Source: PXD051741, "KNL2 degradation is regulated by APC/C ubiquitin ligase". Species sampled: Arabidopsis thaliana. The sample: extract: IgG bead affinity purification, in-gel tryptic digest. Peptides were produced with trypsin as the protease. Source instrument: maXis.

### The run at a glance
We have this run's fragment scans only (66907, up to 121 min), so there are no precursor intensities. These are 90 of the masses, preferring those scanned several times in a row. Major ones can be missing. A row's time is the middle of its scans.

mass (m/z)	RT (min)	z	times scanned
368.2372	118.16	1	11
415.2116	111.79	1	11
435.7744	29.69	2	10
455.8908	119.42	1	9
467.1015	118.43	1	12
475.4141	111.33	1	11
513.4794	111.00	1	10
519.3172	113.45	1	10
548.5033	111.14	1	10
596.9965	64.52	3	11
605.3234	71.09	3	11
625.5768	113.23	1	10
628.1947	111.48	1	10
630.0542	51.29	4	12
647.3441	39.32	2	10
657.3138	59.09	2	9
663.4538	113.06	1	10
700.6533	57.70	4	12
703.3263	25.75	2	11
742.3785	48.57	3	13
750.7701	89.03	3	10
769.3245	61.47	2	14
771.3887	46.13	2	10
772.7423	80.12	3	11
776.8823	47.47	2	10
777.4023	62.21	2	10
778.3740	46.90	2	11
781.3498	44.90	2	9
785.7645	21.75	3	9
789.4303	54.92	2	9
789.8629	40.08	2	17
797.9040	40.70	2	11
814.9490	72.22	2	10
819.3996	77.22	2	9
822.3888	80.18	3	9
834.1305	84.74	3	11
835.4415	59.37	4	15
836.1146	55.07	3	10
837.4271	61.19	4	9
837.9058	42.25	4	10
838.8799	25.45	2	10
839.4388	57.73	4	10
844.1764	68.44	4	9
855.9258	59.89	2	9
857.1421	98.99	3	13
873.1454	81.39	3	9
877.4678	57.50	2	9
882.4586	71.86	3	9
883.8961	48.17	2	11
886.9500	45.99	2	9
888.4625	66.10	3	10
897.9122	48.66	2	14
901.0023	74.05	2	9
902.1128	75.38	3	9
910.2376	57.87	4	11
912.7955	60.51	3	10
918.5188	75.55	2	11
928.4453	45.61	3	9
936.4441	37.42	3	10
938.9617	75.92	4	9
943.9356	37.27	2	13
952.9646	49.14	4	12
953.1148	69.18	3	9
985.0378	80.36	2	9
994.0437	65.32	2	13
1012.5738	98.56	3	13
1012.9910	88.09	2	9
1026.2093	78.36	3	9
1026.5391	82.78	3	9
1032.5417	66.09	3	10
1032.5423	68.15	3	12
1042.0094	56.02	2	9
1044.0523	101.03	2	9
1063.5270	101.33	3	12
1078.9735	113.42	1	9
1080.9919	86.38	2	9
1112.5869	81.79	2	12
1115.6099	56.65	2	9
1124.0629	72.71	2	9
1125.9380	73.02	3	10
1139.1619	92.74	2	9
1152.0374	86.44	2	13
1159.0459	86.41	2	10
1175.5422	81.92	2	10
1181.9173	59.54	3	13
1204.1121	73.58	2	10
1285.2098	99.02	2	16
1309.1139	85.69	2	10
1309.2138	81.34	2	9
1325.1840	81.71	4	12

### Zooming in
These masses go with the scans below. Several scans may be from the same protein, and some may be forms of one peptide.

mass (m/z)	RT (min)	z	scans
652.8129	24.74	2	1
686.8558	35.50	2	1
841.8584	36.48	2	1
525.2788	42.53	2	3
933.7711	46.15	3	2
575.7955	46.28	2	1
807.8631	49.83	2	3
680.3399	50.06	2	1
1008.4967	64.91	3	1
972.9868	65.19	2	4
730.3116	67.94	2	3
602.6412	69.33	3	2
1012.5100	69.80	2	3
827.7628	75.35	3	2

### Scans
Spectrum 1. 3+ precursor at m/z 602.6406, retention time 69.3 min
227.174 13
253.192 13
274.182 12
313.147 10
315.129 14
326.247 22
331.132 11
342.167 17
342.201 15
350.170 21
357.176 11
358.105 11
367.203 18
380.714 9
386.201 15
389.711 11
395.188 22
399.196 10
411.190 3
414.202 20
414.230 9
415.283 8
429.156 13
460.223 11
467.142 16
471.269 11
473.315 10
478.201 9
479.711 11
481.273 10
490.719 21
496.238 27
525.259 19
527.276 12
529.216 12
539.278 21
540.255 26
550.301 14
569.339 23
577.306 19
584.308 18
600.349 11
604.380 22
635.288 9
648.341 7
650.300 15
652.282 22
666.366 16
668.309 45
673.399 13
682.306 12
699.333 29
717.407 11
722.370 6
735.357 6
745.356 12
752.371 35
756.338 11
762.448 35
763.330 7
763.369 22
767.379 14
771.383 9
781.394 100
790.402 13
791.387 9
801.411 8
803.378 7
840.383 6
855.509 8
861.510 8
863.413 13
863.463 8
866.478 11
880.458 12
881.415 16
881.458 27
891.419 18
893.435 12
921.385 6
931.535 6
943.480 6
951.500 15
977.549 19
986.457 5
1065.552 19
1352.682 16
Hits:
1. NLPESVTNAVLQDMFK [good, 90%]
Fragment ions: 357.18 [int. LQD], 540.26 [y4], 650.30 [y5-H2O], 668.31 [y5], 763.37 [y6-H2O], 781.39 [y6], 880.46 [y7], 951.50 [y8], 1065.55 [y9], 1352.68 [y12]

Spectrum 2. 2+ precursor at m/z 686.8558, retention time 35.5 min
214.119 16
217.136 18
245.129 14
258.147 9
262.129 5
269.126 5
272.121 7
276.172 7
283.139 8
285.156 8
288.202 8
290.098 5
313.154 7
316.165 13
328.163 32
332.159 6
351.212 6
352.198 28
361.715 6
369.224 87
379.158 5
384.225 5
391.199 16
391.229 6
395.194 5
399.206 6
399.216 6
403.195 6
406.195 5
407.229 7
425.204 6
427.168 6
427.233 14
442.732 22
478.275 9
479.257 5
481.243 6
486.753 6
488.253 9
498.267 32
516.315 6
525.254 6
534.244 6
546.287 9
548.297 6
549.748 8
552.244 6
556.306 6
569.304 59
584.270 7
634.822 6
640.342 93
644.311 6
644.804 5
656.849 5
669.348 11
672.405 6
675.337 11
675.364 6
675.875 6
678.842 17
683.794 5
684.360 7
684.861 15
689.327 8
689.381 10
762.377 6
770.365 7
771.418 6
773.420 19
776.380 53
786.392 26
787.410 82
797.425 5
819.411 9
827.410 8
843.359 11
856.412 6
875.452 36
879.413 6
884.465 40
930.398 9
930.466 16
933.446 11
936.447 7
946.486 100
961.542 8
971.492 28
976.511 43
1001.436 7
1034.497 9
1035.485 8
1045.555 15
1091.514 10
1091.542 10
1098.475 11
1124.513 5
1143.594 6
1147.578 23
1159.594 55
Hits:
1. NVNVAVTEEELR [firm, 99%]
Fragment ions: 214.12 [b2], 285.16 [int. NVA], 288.20 [y2], 328.16 [b3], 384.23 [int. VNVA], 427.23 [b4], 481.24 [b5-NH3], 498.27 [b5], 546.29 [y4], 675.34 [y5], 776.38 [y6], 875.45 [y7], 946.49 [y8], 1045.56 [y9], 1159.59 [y10]

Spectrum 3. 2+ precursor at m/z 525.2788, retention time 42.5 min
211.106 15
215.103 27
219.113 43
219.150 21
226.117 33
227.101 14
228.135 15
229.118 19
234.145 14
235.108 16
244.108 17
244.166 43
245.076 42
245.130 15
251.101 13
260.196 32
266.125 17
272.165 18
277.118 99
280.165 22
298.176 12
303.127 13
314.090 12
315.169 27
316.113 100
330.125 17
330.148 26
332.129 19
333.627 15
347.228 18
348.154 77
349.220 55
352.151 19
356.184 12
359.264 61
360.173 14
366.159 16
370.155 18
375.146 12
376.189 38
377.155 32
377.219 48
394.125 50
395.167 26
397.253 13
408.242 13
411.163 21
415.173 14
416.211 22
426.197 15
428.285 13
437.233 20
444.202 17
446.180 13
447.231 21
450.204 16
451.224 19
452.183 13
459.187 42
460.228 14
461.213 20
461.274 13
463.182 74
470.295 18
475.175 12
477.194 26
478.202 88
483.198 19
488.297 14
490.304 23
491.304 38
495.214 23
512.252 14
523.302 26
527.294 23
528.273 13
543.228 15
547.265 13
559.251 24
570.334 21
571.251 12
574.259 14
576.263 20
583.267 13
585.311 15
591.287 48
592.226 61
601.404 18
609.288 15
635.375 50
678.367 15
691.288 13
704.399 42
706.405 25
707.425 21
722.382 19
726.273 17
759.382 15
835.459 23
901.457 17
Hits:
1. VDEAFEVLK [good, 90%]
Fragment ions: 215.10 [b2], 260.20 [y2], 359.26 [y3], 470.30 [y4-H2O], 635.38 [y5], 691.29 [b6], 706.41 [y6], 835.46 [y7]

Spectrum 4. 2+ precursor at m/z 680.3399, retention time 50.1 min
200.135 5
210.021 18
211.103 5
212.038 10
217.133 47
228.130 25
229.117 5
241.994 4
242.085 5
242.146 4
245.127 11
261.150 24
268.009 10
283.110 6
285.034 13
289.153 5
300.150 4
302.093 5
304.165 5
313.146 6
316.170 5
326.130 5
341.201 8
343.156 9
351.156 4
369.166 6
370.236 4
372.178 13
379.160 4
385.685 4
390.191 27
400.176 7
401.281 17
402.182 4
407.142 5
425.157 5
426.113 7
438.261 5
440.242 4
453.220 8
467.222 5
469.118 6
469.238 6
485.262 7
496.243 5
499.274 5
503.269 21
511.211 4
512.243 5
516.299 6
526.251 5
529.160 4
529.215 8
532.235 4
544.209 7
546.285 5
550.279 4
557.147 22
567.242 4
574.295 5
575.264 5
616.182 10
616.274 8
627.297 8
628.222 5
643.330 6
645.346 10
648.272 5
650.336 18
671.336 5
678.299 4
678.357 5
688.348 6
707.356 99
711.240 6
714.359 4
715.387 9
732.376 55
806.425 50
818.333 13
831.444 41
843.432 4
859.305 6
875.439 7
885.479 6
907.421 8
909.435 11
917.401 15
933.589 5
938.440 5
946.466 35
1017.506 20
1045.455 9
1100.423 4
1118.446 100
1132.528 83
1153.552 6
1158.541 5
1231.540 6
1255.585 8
Hits:
1. NLDADVSEDLLR [firm, 99%]
Fragment ions: 200.14 [a2], 211.10 [b2-NH3], 228.13 [b2], 300.15 [int. LDA], 302.09 [int. DAD], 326.13 [b3-NH3], 343.16 [b3], 401.28 [y3], 499.27 [y4-NH3], 511.21 [b5-H2O], 529.22 [b5], 645.35 [y5], 732.38 [y6], 831.44 [y7], 946.47 [y8], 1017.51 [y9], 1132.53 [y10]

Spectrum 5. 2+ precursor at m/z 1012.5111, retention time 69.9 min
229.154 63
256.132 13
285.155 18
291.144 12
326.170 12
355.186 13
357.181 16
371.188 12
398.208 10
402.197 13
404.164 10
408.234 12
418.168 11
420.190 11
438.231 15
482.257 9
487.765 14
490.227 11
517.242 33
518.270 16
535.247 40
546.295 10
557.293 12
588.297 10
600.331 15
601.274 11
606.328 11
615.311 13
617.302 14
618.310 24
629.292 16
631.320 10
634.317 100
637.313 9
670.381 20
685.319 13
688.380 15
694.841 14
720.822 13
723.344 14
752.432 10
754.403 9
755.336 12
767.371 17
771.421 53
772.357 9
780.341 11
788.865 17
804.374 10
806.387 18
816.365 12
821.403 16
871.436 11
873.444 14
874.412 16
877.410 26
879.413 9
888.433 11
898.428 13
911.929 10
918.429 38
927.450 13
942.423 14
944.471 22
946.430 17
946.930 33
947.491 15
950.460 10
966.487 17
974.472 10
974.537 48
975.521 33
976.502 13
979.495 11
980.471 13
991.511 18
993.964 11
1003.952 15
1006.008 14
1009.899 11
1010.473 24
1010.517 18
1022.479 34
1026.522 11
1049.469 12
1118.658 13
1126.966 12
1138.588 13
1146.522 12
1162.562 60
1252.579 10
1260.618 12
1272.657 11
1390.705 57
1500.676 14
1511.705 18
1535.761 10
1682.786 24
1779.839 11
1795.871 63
Hits:
1. NAVSYVPNVYQSTQMLPL [fair, 75%]
2. anything else [speculative, 25%]
Fragment ions: 229.15 [y2], 285.16 [b3], 517.24 [b5-H2O], 535.25 [b5], 606.33 [a6], 617.30 [b6-NH3], 634.32 [b6], 927.45 [b9-NH3], 944.47 [b9], 1162.56 [y10-NH3], 1390.71 [y12], 1682.79 [b15], 1795.87 [b16]

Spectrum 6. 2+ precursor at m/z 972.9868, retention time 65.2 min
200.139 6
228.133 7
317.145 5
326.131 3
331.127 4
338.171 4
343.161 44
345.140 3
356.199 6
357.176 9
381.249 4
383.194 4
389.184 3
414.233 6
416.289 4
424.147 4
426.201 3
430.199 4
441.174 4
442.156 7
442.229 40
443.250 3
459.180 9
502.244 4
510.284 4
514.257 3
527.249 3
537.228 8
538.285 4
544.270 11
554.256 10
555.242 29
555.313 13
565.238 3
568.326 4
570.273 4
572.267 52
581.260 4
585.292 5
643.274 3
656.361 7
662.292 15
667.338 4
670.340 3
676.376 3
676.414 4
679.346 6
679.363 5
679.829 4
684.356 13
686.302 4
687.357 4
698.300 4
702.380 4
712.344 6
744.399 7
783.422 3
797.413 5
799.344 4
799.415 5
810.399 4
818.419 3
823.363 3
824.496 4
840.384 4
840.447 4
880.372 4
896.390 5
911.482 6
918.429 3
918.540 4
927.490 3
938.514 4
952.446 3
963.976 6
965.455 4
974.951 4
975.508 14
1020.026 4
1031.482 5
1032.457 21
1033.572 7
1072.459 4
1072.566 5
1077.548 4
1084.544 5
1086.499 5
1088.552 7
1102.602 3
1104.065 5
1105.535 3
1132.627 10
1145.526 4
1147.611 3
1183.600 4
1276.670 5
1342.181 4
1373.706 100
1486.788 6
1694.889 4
Hits:
1. AGDTNLPENDELFQLLR [firm, 99%]
Fragment ions: 317.15 [a4], 331.13 [int. DTN], 345.14 [b4], 441.17 [b5-H2O], 442.16 [b5-NH3], 459.18 [b5], 544.27 [a6], 554.26 [b6-H2O], 555.24 [b6-NH3], 572.27 [b6], 676.41 [y5], 687.36 [y11++], 698.30 [int. PENDEL], 918.54 [y7], 963.98 [prec-H2O++], 1033.57 [y8], 1147.61 [y9], 1373.71 [y11], 1486.79 [y12]

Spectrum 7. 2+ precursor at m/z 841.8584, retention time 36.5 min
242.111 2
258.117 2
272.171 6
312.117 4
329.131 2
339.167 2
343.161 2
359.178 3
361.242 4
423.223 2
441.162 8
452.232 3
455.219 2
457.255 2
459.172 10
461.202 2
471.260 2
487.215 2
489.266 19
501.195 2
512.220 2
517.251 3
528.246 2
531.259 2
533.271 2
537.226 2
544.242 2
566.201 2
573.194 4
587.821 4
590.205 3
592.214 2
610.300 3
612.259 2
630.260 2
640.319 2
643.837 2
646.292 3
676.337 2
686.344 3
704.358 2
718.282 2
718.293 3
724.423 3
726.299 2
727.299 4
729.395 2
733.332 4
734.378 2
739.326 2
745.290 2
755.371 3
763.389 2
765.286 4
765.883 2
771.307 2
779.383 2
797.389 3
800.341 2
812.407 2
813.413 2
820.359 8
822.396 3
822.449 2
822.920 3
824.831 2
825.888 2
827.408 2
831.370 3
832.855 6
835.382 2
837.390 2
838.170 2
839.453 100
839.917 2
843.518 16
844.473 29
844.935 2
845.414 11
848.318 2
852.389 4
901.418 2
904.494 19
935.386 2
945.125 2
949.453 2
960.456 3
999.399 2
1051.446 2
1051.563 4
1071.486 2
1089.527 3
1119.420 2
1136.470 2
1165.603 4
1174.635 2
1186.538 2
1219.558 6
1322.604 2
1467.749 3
Hits:
1. LDFGNSNDSSEMNPR [good, 90%]
Fragment ions: 272.17 [y2], 517.25 [y4], 646.29 [y5], 733.33 [y6], 820.36 [y7], 832.86 [prec-H2O++], 935.39 [y8], 1119.42 [y10-NH3], 1136.47 [y10]

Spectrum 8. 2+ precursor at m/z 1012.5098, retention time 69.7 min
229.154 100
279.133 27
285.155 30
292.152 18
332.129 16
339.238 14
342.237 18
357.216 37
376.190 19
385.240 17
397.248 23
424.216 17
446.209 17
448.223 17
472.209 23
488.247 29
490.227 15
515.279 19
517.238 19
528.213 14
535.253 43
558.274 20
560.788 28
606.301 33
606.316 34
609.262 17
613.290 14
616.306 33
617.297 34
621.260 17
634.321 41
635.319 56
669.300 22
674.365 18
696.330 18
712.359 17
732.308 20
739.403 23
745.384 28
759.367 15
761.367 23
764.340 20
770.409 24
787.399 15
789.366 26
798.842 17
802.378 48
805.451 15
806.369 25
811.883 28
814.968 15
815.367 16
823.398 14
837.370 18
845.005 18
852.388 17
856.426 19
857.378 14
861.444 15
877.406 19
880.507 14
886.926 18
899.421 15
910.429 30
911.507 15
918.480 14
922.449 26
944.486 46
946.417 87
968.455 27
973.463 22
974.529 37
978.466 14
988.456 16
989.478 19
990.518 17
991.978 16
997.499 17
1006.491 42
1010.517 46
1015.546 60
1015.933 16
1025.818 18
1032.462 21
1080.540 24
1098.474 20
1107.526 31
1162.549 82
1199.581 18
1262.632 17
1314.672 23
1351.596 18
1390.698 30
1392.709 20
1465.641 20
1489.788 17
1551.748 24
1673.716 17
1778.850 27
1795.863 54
Hits:
1. NAVSYVPNVYQSTQMLPL [fair, 80%]
2. anything else [speculative, 20%]
Fragment ions: 229.15 [y2], 285.16 [b3], 342.24 [y3], 517.24 [b5-H2O], 535.25 [b5], 616.31 [b6-H2O], 617.30 [b6-NH3], 634.32 [b6], 944.49 [b9], 1080.54 [y9], 1107.53 [b10], 1390.70 [y12], 1489.79 [y13], 1551.75 [b14], 1778.85 [b16-NH3], 1795.86 [b16]

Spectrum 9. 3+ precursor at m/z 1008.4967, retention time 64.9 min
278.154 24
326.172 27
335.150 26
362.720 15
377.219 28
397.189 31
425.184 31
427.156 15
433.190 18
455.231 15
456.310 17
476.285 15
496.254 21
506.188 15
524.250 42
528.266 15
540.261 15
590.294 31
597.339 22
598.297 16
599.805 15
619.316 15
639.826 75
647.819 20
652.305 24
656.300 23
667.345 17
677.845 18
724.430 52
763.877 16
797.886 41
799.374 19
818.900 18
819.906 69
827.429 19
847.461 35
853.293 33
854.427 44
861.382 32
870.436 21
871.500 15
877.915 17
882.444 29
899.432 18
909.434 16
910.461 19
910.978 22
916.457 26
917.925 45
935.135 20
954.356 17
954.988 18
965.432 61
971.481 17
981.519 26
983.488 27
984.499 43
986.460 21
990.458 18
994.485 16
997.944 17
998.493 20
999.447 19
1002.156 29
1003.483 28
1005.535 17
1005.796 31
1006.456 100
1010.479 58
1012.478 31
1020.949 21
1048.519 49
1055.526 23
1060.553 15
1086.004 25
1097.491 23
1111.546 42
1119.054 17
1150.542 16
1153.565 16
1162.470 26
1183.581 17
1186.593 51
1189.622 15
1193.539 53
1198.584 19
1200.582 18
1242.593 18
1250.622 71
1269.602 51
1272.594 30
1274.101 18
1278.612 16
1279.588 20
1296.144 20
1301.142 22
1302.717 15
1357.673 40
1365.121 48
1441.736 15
Hits:
1. GYGFVQFEQEDAAHAAIQTLNSTIVADK [good, 90%]
Fragment ions: 397.19 [a4], 425.18 [b4], 496.25 [a5], 524.25 [b5], 652.31 [b6], 799.37 [b7], 847.46 [y8], 861.38 [b16++], 910.98 [y18-H2O++], 917.93 [b17++], 935.14 [y26+++], 984.50 [y19++], 1048.52 [y20++], 1186.59 [y22++], 1189.62 [y11], 1250.62 [y23++], 1302.72 [y12]

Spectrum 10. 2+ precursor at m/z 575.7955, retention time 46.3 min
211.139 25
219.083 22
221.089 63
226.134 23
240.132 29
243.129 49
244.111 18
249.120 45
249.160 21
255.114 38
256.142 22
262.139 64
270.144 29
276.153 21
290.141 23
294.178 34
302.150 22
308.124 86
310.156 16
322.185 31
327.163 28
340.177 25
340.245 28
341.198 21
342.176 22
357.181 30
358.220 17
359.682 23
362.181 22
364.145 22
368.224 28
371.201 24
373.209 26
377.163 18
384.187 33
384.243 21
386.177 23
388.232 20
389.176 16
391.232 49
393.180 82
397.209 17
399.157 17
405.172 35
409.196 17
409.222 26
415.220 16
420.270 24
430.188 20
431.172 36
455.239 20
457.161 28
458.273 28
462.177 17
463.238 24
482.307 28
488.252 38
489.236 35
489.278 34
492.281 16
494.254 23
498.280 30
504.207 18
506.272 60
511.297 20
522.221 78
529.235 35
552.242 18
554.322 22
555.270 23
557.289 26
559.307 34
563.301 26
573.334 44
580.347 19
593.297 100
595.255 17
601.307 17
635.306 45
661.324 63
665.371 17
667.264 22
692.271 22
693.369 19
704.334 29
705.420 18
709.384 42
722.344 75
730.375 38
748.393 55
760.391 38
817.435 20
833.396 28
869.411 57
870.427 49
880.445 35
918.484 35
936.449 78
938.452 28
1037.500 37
Hits:
1. ITGMLLEMDK [firm, 99%]
Fragment ions: 262.14 [y2], 393.18 [y3], 504.21 [y4-H2O], 522.22 [y4], 635.31 [y5], 730.38 [y6-H2O], 748.39 [y6], 936.45 [y8], 1037.50 [y9]

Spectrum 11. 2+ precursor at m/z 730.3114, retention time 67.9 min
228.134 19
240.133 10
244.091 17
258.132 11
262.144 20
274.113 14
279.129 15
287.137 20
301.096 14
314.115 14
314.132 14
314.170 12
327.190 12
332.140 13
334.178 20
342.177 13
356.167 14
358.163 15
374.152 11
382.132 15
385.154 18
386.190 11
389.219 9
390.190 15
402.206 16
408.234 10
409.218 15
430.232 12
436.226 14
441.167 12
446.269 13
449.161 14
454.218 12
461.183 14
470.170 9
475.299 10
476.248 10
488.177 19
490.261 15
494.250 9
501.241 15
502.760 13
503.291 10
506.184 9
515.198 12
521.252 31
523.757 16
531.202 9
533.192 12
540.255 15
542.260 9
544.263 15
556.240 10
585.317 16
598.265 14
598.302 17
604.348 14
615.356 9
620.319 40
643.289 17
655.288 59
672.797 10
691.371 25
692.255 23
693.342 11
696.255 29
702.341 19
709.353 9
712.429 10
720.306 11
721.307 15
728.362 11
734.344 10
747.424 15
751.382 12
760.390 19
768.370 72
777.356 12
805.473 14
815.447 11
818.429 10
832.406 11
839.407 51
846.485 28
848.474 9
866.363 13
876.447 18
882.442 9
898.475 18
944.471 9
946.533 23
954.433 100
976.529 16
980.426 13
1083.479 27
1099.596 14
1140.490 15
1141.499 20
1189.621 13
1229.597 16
Hits:
1. N(deam)GFGEDAIDMFSR [firm, 99%]
Fragment ions: 409.22 [y3], 488.18 [b5-H2O], 506.18 [b5], 540.26 [y4], 655.29 [y5], 672.80 [y12++], 692.26 [b7], 721.31 [prec-H2O++], 768.37 [y6], 839.41 [y7], 954.43 [y8], 1083.48 [y9], 1140.49 [y10], 1141.50 [y10 iso1]

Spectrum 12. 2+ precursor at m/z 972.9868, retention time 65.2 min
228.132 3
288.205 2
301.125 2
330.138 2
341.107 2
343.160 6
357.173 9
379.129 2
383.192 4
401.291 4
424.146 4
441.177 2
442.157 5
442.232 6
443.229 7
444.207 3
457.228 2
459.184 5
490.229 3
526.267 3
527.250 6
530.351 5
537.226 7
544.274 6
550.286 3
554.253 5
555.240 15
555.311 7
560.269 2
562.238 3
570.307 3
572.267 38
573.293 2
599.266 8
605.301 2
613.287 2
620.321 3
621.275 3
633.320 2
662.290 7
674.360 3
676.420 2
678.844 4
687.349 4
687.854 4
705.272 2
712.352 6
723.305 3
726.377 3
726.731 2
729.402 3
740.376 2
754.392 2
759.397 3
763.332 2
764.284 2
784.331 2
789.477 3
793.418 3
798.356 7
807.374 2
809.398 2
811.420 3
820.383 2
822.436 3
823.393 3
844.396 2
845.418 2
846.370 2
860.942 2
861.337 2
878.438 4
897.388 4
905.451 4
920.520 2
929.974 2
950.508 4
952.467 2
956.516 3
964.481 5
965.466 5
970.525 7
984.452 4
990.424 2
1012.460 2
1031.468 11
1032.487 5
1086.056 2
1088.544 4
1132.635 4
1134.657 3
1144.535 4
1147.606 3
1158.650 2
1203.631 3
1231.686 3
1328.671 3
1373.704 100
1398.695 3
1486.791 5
Same precursor as scan 6 and at about the same time. The peaks in common include that scan's b5, b6, y5, y9, y11, y11++ and y12.
Hits:
1. AGDTNLPENDELFQLLR [good, 90%]
Fragment ions: 288.21 [y2], 401.29 [y3], 441.18 [b5-H2O], 442.16 [b5-NH3], 444.21 [int. DTNL], 459.18 [b5], 544.27 [a6], 554.25 [b6-H2O], 555.24 [b6-NH3], 572.27 [b6], 676.42 [y5], 678.84 [y11-NH3++], 687.35 [y11++], 687.85 [y11++ iso1], 798.36 [b8], 964.48 [prec-NH3++], 1147.61 [y9], 1373.70 [y11], 1486.79 [y12]

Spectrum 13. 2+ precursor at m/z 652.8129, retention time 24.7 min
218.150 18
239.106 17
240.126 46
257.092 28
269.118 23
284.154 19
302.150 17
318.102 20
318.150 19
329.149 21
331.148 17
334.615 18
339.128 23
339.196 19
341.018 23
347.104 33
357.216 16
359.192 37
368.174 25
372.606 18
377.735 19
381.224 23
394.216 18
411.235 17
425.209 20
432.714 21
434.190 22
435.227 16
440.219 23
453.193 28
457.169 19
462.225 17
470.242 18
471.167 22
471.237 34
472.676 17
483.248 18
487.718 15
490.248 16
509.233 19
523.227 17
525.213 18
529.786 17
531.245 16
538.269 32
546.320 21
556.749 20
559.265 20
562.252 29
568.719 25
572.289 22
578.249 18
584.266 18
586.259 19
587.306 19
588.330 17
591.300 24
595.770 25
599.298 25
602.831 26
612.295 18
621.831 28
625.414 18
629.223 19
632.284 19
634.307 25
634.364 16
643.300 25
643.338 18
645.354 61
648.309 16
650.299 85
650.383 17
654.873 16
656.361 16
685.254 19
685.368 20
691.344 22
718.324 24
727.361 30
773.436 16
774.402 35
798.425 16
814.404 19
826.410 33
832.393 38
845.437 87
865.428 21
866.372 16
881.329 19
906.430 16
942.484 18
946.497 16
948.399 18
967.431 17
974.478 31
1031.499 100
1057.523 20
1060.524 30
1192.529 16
Hits:
1. IC(cam)GEAEGLQEAK [firm, 99%]
Fragment ions: 218.15 [y2], 331.15 [b3], 588.33 [y5], 645.35 [y6], 774.40 [y7], 845.44 [y8], 974.48 [y9], 1031.50 [y10]

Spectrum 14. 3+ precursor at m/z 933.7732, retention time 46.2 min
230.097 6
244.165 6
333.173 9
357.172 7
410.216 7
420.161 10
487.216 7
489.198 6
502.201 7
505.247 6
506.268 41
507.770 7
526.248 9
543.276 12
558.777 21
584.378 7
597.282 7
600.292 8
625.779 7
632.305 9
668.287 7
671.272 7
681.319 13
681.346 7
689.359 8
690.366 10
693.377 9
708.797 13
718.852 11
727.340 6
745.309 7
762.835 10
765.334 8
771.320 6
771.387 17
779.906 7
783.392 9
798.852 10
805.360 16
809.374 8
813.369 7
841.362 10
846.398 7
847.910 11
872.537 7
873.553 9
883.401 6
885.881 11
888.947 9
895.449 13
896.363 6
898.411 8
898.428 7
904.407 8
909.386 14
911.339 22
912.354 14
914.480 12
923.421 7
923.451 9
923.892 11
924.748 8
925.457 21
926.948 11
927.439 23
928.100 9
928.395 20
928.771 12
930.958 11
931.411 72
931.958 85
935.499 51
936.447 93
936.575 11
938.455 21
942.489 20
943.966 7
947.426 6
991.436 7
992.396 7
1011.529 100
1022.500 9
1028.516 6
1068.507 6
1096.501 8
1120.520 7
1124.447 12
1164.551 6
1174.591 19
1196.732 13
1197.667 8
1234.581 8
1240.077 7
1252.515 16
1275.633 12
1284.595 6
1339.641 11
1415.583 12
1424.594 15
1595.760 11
Hits:
1. SANM(ox)IGSSYPNSEAVTYPPMVANAPSK [tentative, 60%]
2. anything else [tentative, 40%]
Fragment ions: 420.16 [b4], 506.27 [y10++], 909.39 [b9-H2O], 914.48 [y9], 928.10 [prec-NH3+++], 1011.53 [y10], 1096.50 [y21-H2O++], 1174.59 [y11], 1275.63 [y12]

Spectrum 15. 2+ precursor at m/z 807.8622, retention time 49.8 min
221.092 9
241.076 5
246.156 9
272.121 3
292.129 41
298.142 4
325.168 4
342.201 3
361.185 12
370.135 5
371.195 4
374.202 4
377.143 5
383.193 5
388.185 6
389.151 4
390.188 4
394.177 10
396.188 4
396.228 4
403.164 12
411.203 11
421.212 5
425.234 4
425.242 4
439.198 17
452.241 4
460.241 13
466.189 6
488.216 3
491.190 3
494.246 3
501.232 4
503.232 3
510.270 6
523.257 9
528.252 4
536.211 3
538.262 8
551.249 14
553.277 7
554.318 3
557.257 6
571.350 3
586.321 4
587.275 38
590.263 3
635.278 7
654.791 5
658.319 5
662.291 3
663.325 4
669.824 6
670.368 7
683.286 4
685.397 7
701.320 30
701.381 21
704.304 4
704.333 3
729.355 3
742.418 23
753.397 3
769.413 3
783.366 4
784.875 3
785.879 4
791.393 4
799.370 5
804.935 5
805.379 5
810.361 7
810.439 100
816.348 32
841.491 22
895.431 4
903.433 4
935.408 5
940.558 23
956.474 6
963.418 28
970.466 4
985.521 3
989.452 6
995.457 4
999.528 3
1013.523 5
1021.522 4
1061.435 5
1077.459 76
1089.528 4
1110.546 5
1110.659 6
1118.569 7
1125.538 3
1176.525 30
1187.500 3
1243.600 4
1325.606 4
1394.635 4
Hits:
1. GYAFVNFDNPEDAR [firm, 99%]
Fragment ions: 221.09 [b2], 246.16 [y2], 292.13 [b3], 361.19 [y3], 377.14 [int. NFD], 411.20 [a4], 439.20 [b4], 491.19 [int. NFDN], 510.27 [a5], 538.26 [b5], 587.28 [y5], 635.28 [b6-NH3], 701.32 [y6], 799.37 [b7], 816.35 [y7], 963.42 [y8], 1077.46 [y9], 1176.53 [y10], 1394.64 [y12]

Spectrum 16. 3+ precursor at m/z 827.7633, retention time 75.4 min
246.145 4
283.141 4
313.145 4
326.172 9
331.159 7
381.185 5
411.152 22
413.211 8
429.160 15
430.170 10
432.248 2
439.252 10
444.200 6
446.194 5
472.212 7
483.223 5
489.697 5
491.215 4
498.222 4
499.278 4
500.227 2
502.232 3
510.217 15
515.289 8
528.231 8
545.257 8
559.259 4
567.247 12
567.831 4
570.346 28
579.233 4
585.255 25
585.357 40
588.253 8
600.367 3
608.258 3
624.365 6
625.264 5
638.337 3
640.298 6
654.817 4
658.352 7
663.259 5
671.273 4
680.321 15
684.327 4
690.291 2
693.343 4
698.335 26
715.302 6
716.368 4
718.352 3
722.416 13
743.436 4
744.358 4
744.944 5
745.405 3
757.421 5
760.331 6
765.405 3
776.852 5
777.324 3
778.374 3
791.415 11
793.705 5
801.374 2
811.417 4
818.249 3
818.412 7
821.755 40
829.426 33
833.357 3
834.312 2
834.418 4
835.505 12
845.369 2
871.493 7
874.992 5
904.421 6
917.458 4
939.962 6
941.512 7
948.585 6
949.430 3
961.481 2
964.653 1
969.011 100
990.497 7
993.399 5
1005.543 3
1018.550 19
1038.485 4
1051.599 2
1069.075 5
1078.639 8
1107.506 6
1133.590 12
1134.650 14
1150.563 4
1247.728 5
Hits:
1. QSETVGMEMQLLGELLHPLVEK [firm, 99%]
Fragment ions: 429.16 [b4-NH3], 439.25 [int. PLVE], 446.19 [b4], 502.23 [int. EMQL], 528.23 [b5-NH3], 545.26 [b5], 567.83 [y10++], 585.26 [b6-NH3], 585.36 [y5], 624.37 [y11++], 715.30 [b7-H2O], 722.42 [y6], 744.94 [y13++], 821.76 [prec-H2O+++], 835.51 [y7], 874.99 [y15++], 939.96 [b17-H2O++], 948.59 [y8], 969.01 [y17++], 993.40 [b9], 1018.55 [y18++], 1069.08 [y19++], 1133.59 [y20++], 1134.65 [y10], 1247.73 [y11]

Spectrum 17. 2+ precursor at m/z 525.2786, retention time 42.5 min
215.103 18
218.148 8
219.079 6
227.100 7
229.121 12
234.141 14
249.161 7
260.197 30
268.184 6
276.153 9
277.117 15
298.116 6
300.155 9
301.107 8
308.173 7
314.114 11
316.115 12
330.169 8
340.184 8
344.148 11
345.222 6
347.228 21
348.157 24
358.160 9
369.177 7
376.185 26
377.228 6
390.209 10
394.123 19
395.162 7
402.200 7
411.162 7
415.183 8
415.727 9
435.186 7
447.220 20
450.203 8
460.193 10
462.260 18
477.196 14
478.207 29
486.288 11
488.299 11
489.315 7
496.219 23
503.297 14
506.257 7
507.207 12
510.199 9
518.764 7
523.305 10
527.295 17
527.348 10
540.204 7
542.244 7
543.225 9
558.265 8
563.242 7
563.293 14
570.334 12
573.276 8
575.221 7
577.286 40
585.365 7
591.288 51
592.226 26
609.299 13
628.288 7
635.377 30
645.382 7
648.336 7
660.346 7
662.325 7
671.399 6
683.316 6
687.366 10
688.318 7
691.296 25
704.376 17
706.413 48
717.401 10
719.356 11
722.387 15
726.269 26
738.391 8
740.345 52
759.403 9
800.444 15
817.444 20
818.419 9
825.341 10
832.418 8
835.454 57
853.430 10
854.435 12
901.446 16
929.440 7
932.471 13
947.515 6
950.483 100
Same precursor as scan 3 and at about the same time. Recurring here: scan 3's b2, b6, y2, y5, y6 and y7.
Hits:
1. VDEAFEVLK [firm, 99%]
Fragment ions: 215.10 [b2], 260.20 [y2], 316.12 [int. DEA], 344.15 [b3], 348.16 [int. EAF], 376.19 [int. FEV], 415.18 [b4], 477.20 [int. EAFE], 635.38 [y5], 691.30 [b6], 706.41 [y6], 817.44 [y7-H2O], 818.42 [y7-NH3], 835.45 [y7], 932.47 [y8-H2O], 950.48 [y8]

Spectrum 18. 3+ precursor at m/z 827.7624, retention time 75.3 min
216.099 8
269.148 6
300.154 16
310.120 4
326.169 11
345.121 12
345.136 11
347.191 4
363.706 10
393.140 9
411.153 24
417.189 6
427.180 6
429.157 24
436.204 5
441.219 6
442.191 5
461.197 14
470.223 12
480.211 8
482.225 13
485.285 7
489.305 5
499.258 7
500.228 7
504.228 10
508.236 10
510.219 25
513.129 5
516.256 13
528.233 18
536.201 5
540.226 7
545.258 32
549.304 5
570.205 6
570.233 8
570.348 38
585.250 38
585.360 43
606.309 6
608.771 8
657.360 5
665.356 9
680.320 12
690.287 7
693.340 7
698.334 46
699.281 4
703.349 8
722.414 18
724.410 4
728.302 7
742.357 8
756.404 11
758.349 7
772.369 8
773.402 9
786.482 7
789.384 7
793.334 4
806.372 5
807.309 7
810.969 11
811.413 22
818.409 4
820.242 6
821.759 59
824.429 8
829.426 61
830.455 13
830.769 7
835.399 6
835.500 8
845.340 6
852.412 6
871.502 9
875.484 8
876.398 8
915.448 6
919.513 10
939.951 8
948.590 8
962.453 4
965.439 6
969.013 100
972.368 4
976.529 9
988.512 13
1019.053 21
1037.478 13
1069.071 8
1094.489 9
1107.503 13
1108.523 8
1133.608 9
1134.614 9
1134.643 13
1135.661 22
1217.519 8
Same precursor as scan 16 and at about the same time. The peaks in common include that scan's y5, y6, y7, y8, y10, y17++, y19++ and y20++.
Hits:
1. QSETVGMEMQLLGELLHPLVEK [good, 90%]
Fragment ions: 216.10 [b2], 300.15 [int. LGE], 345.14 [b3], 429.16 [b4-NH3], 528.23 [b5-NH3], 545.26 [b5], 585.25 [b6-NH3], 585.36 [y5], 722.41 [y6], 821.76 [prec-H2O+++], 835.50 [y7], 845.34 [b8-NH3], 939.95 [b17-H2O++], 948.59 [y8], 969.01 [y17++], 1069.07 [y19++], 1133.61 [y20++], 1134.64 [y10], 1217.52 [b11-NH3]

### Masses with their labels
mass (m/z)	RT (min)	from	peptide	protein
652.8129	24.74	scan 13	IC(cam)GEAEGLQEAK	PCMP-H75
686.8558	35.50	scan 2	NVNVAVTEEELR	PAB7
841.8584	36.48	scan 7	LDFGNSNDSSEMNPR	PCMP-H75
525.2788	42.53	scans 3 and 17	VDEAFEVLK	PAB7
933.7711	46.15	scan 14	SANM(ox)IGSSYPNSEAVTYPPMVANAPSK (uncertain)	PAB7, if the peptide is right
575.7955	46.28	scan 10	ITGMLLEMDK	PAB7
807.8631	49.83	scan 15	GYAFVNFDNPEDAR	PAB7
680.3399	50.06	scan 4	NLDADVSEDLLR	PAB7
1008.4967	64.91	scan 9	GYGFVQFEQEDAAHAAIQTLNSTIVADK	PAB7
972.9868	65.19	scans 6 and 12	AGDTNLPENDELFQLLR	PCMP-H75
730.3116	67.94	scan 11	N(deam)GFGEDAIDMFSR	PCMP-H75
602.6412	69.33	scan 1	NLPESVTNAVLQDMFK	PAB7
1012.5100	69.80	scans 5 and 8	NAVSYVPNVYQSTQMLPL (uncertain)	PAB7, if the peptide is right
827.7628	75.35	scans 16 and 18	QSETVGMEMQLLGELLHPLVEK	PAB7

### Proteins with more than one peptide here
- Scans 1, 2, 3, 4, 9, 10, 15, 16, 17 and 18: 8 peptides of Polyadenylate-binding protein 7 (PAB7, Q9ZQA8). These scans cover residues 118-133, 153-180, 207-218, 242-255, 310-321, 518-539, 548-557 and 574-582 of its 609 residues. Scans 5, 8 and 14 may belong here too.
- Scans 6, 7, 11, 12 and 13: 4 peptides of Pentatricopeptide repeat-containing protein At2g25580 (PCMP-H75, Q680H3). These scans cover residues 38-52, 263-274, 333-345 and 497-513 of its 615 residues.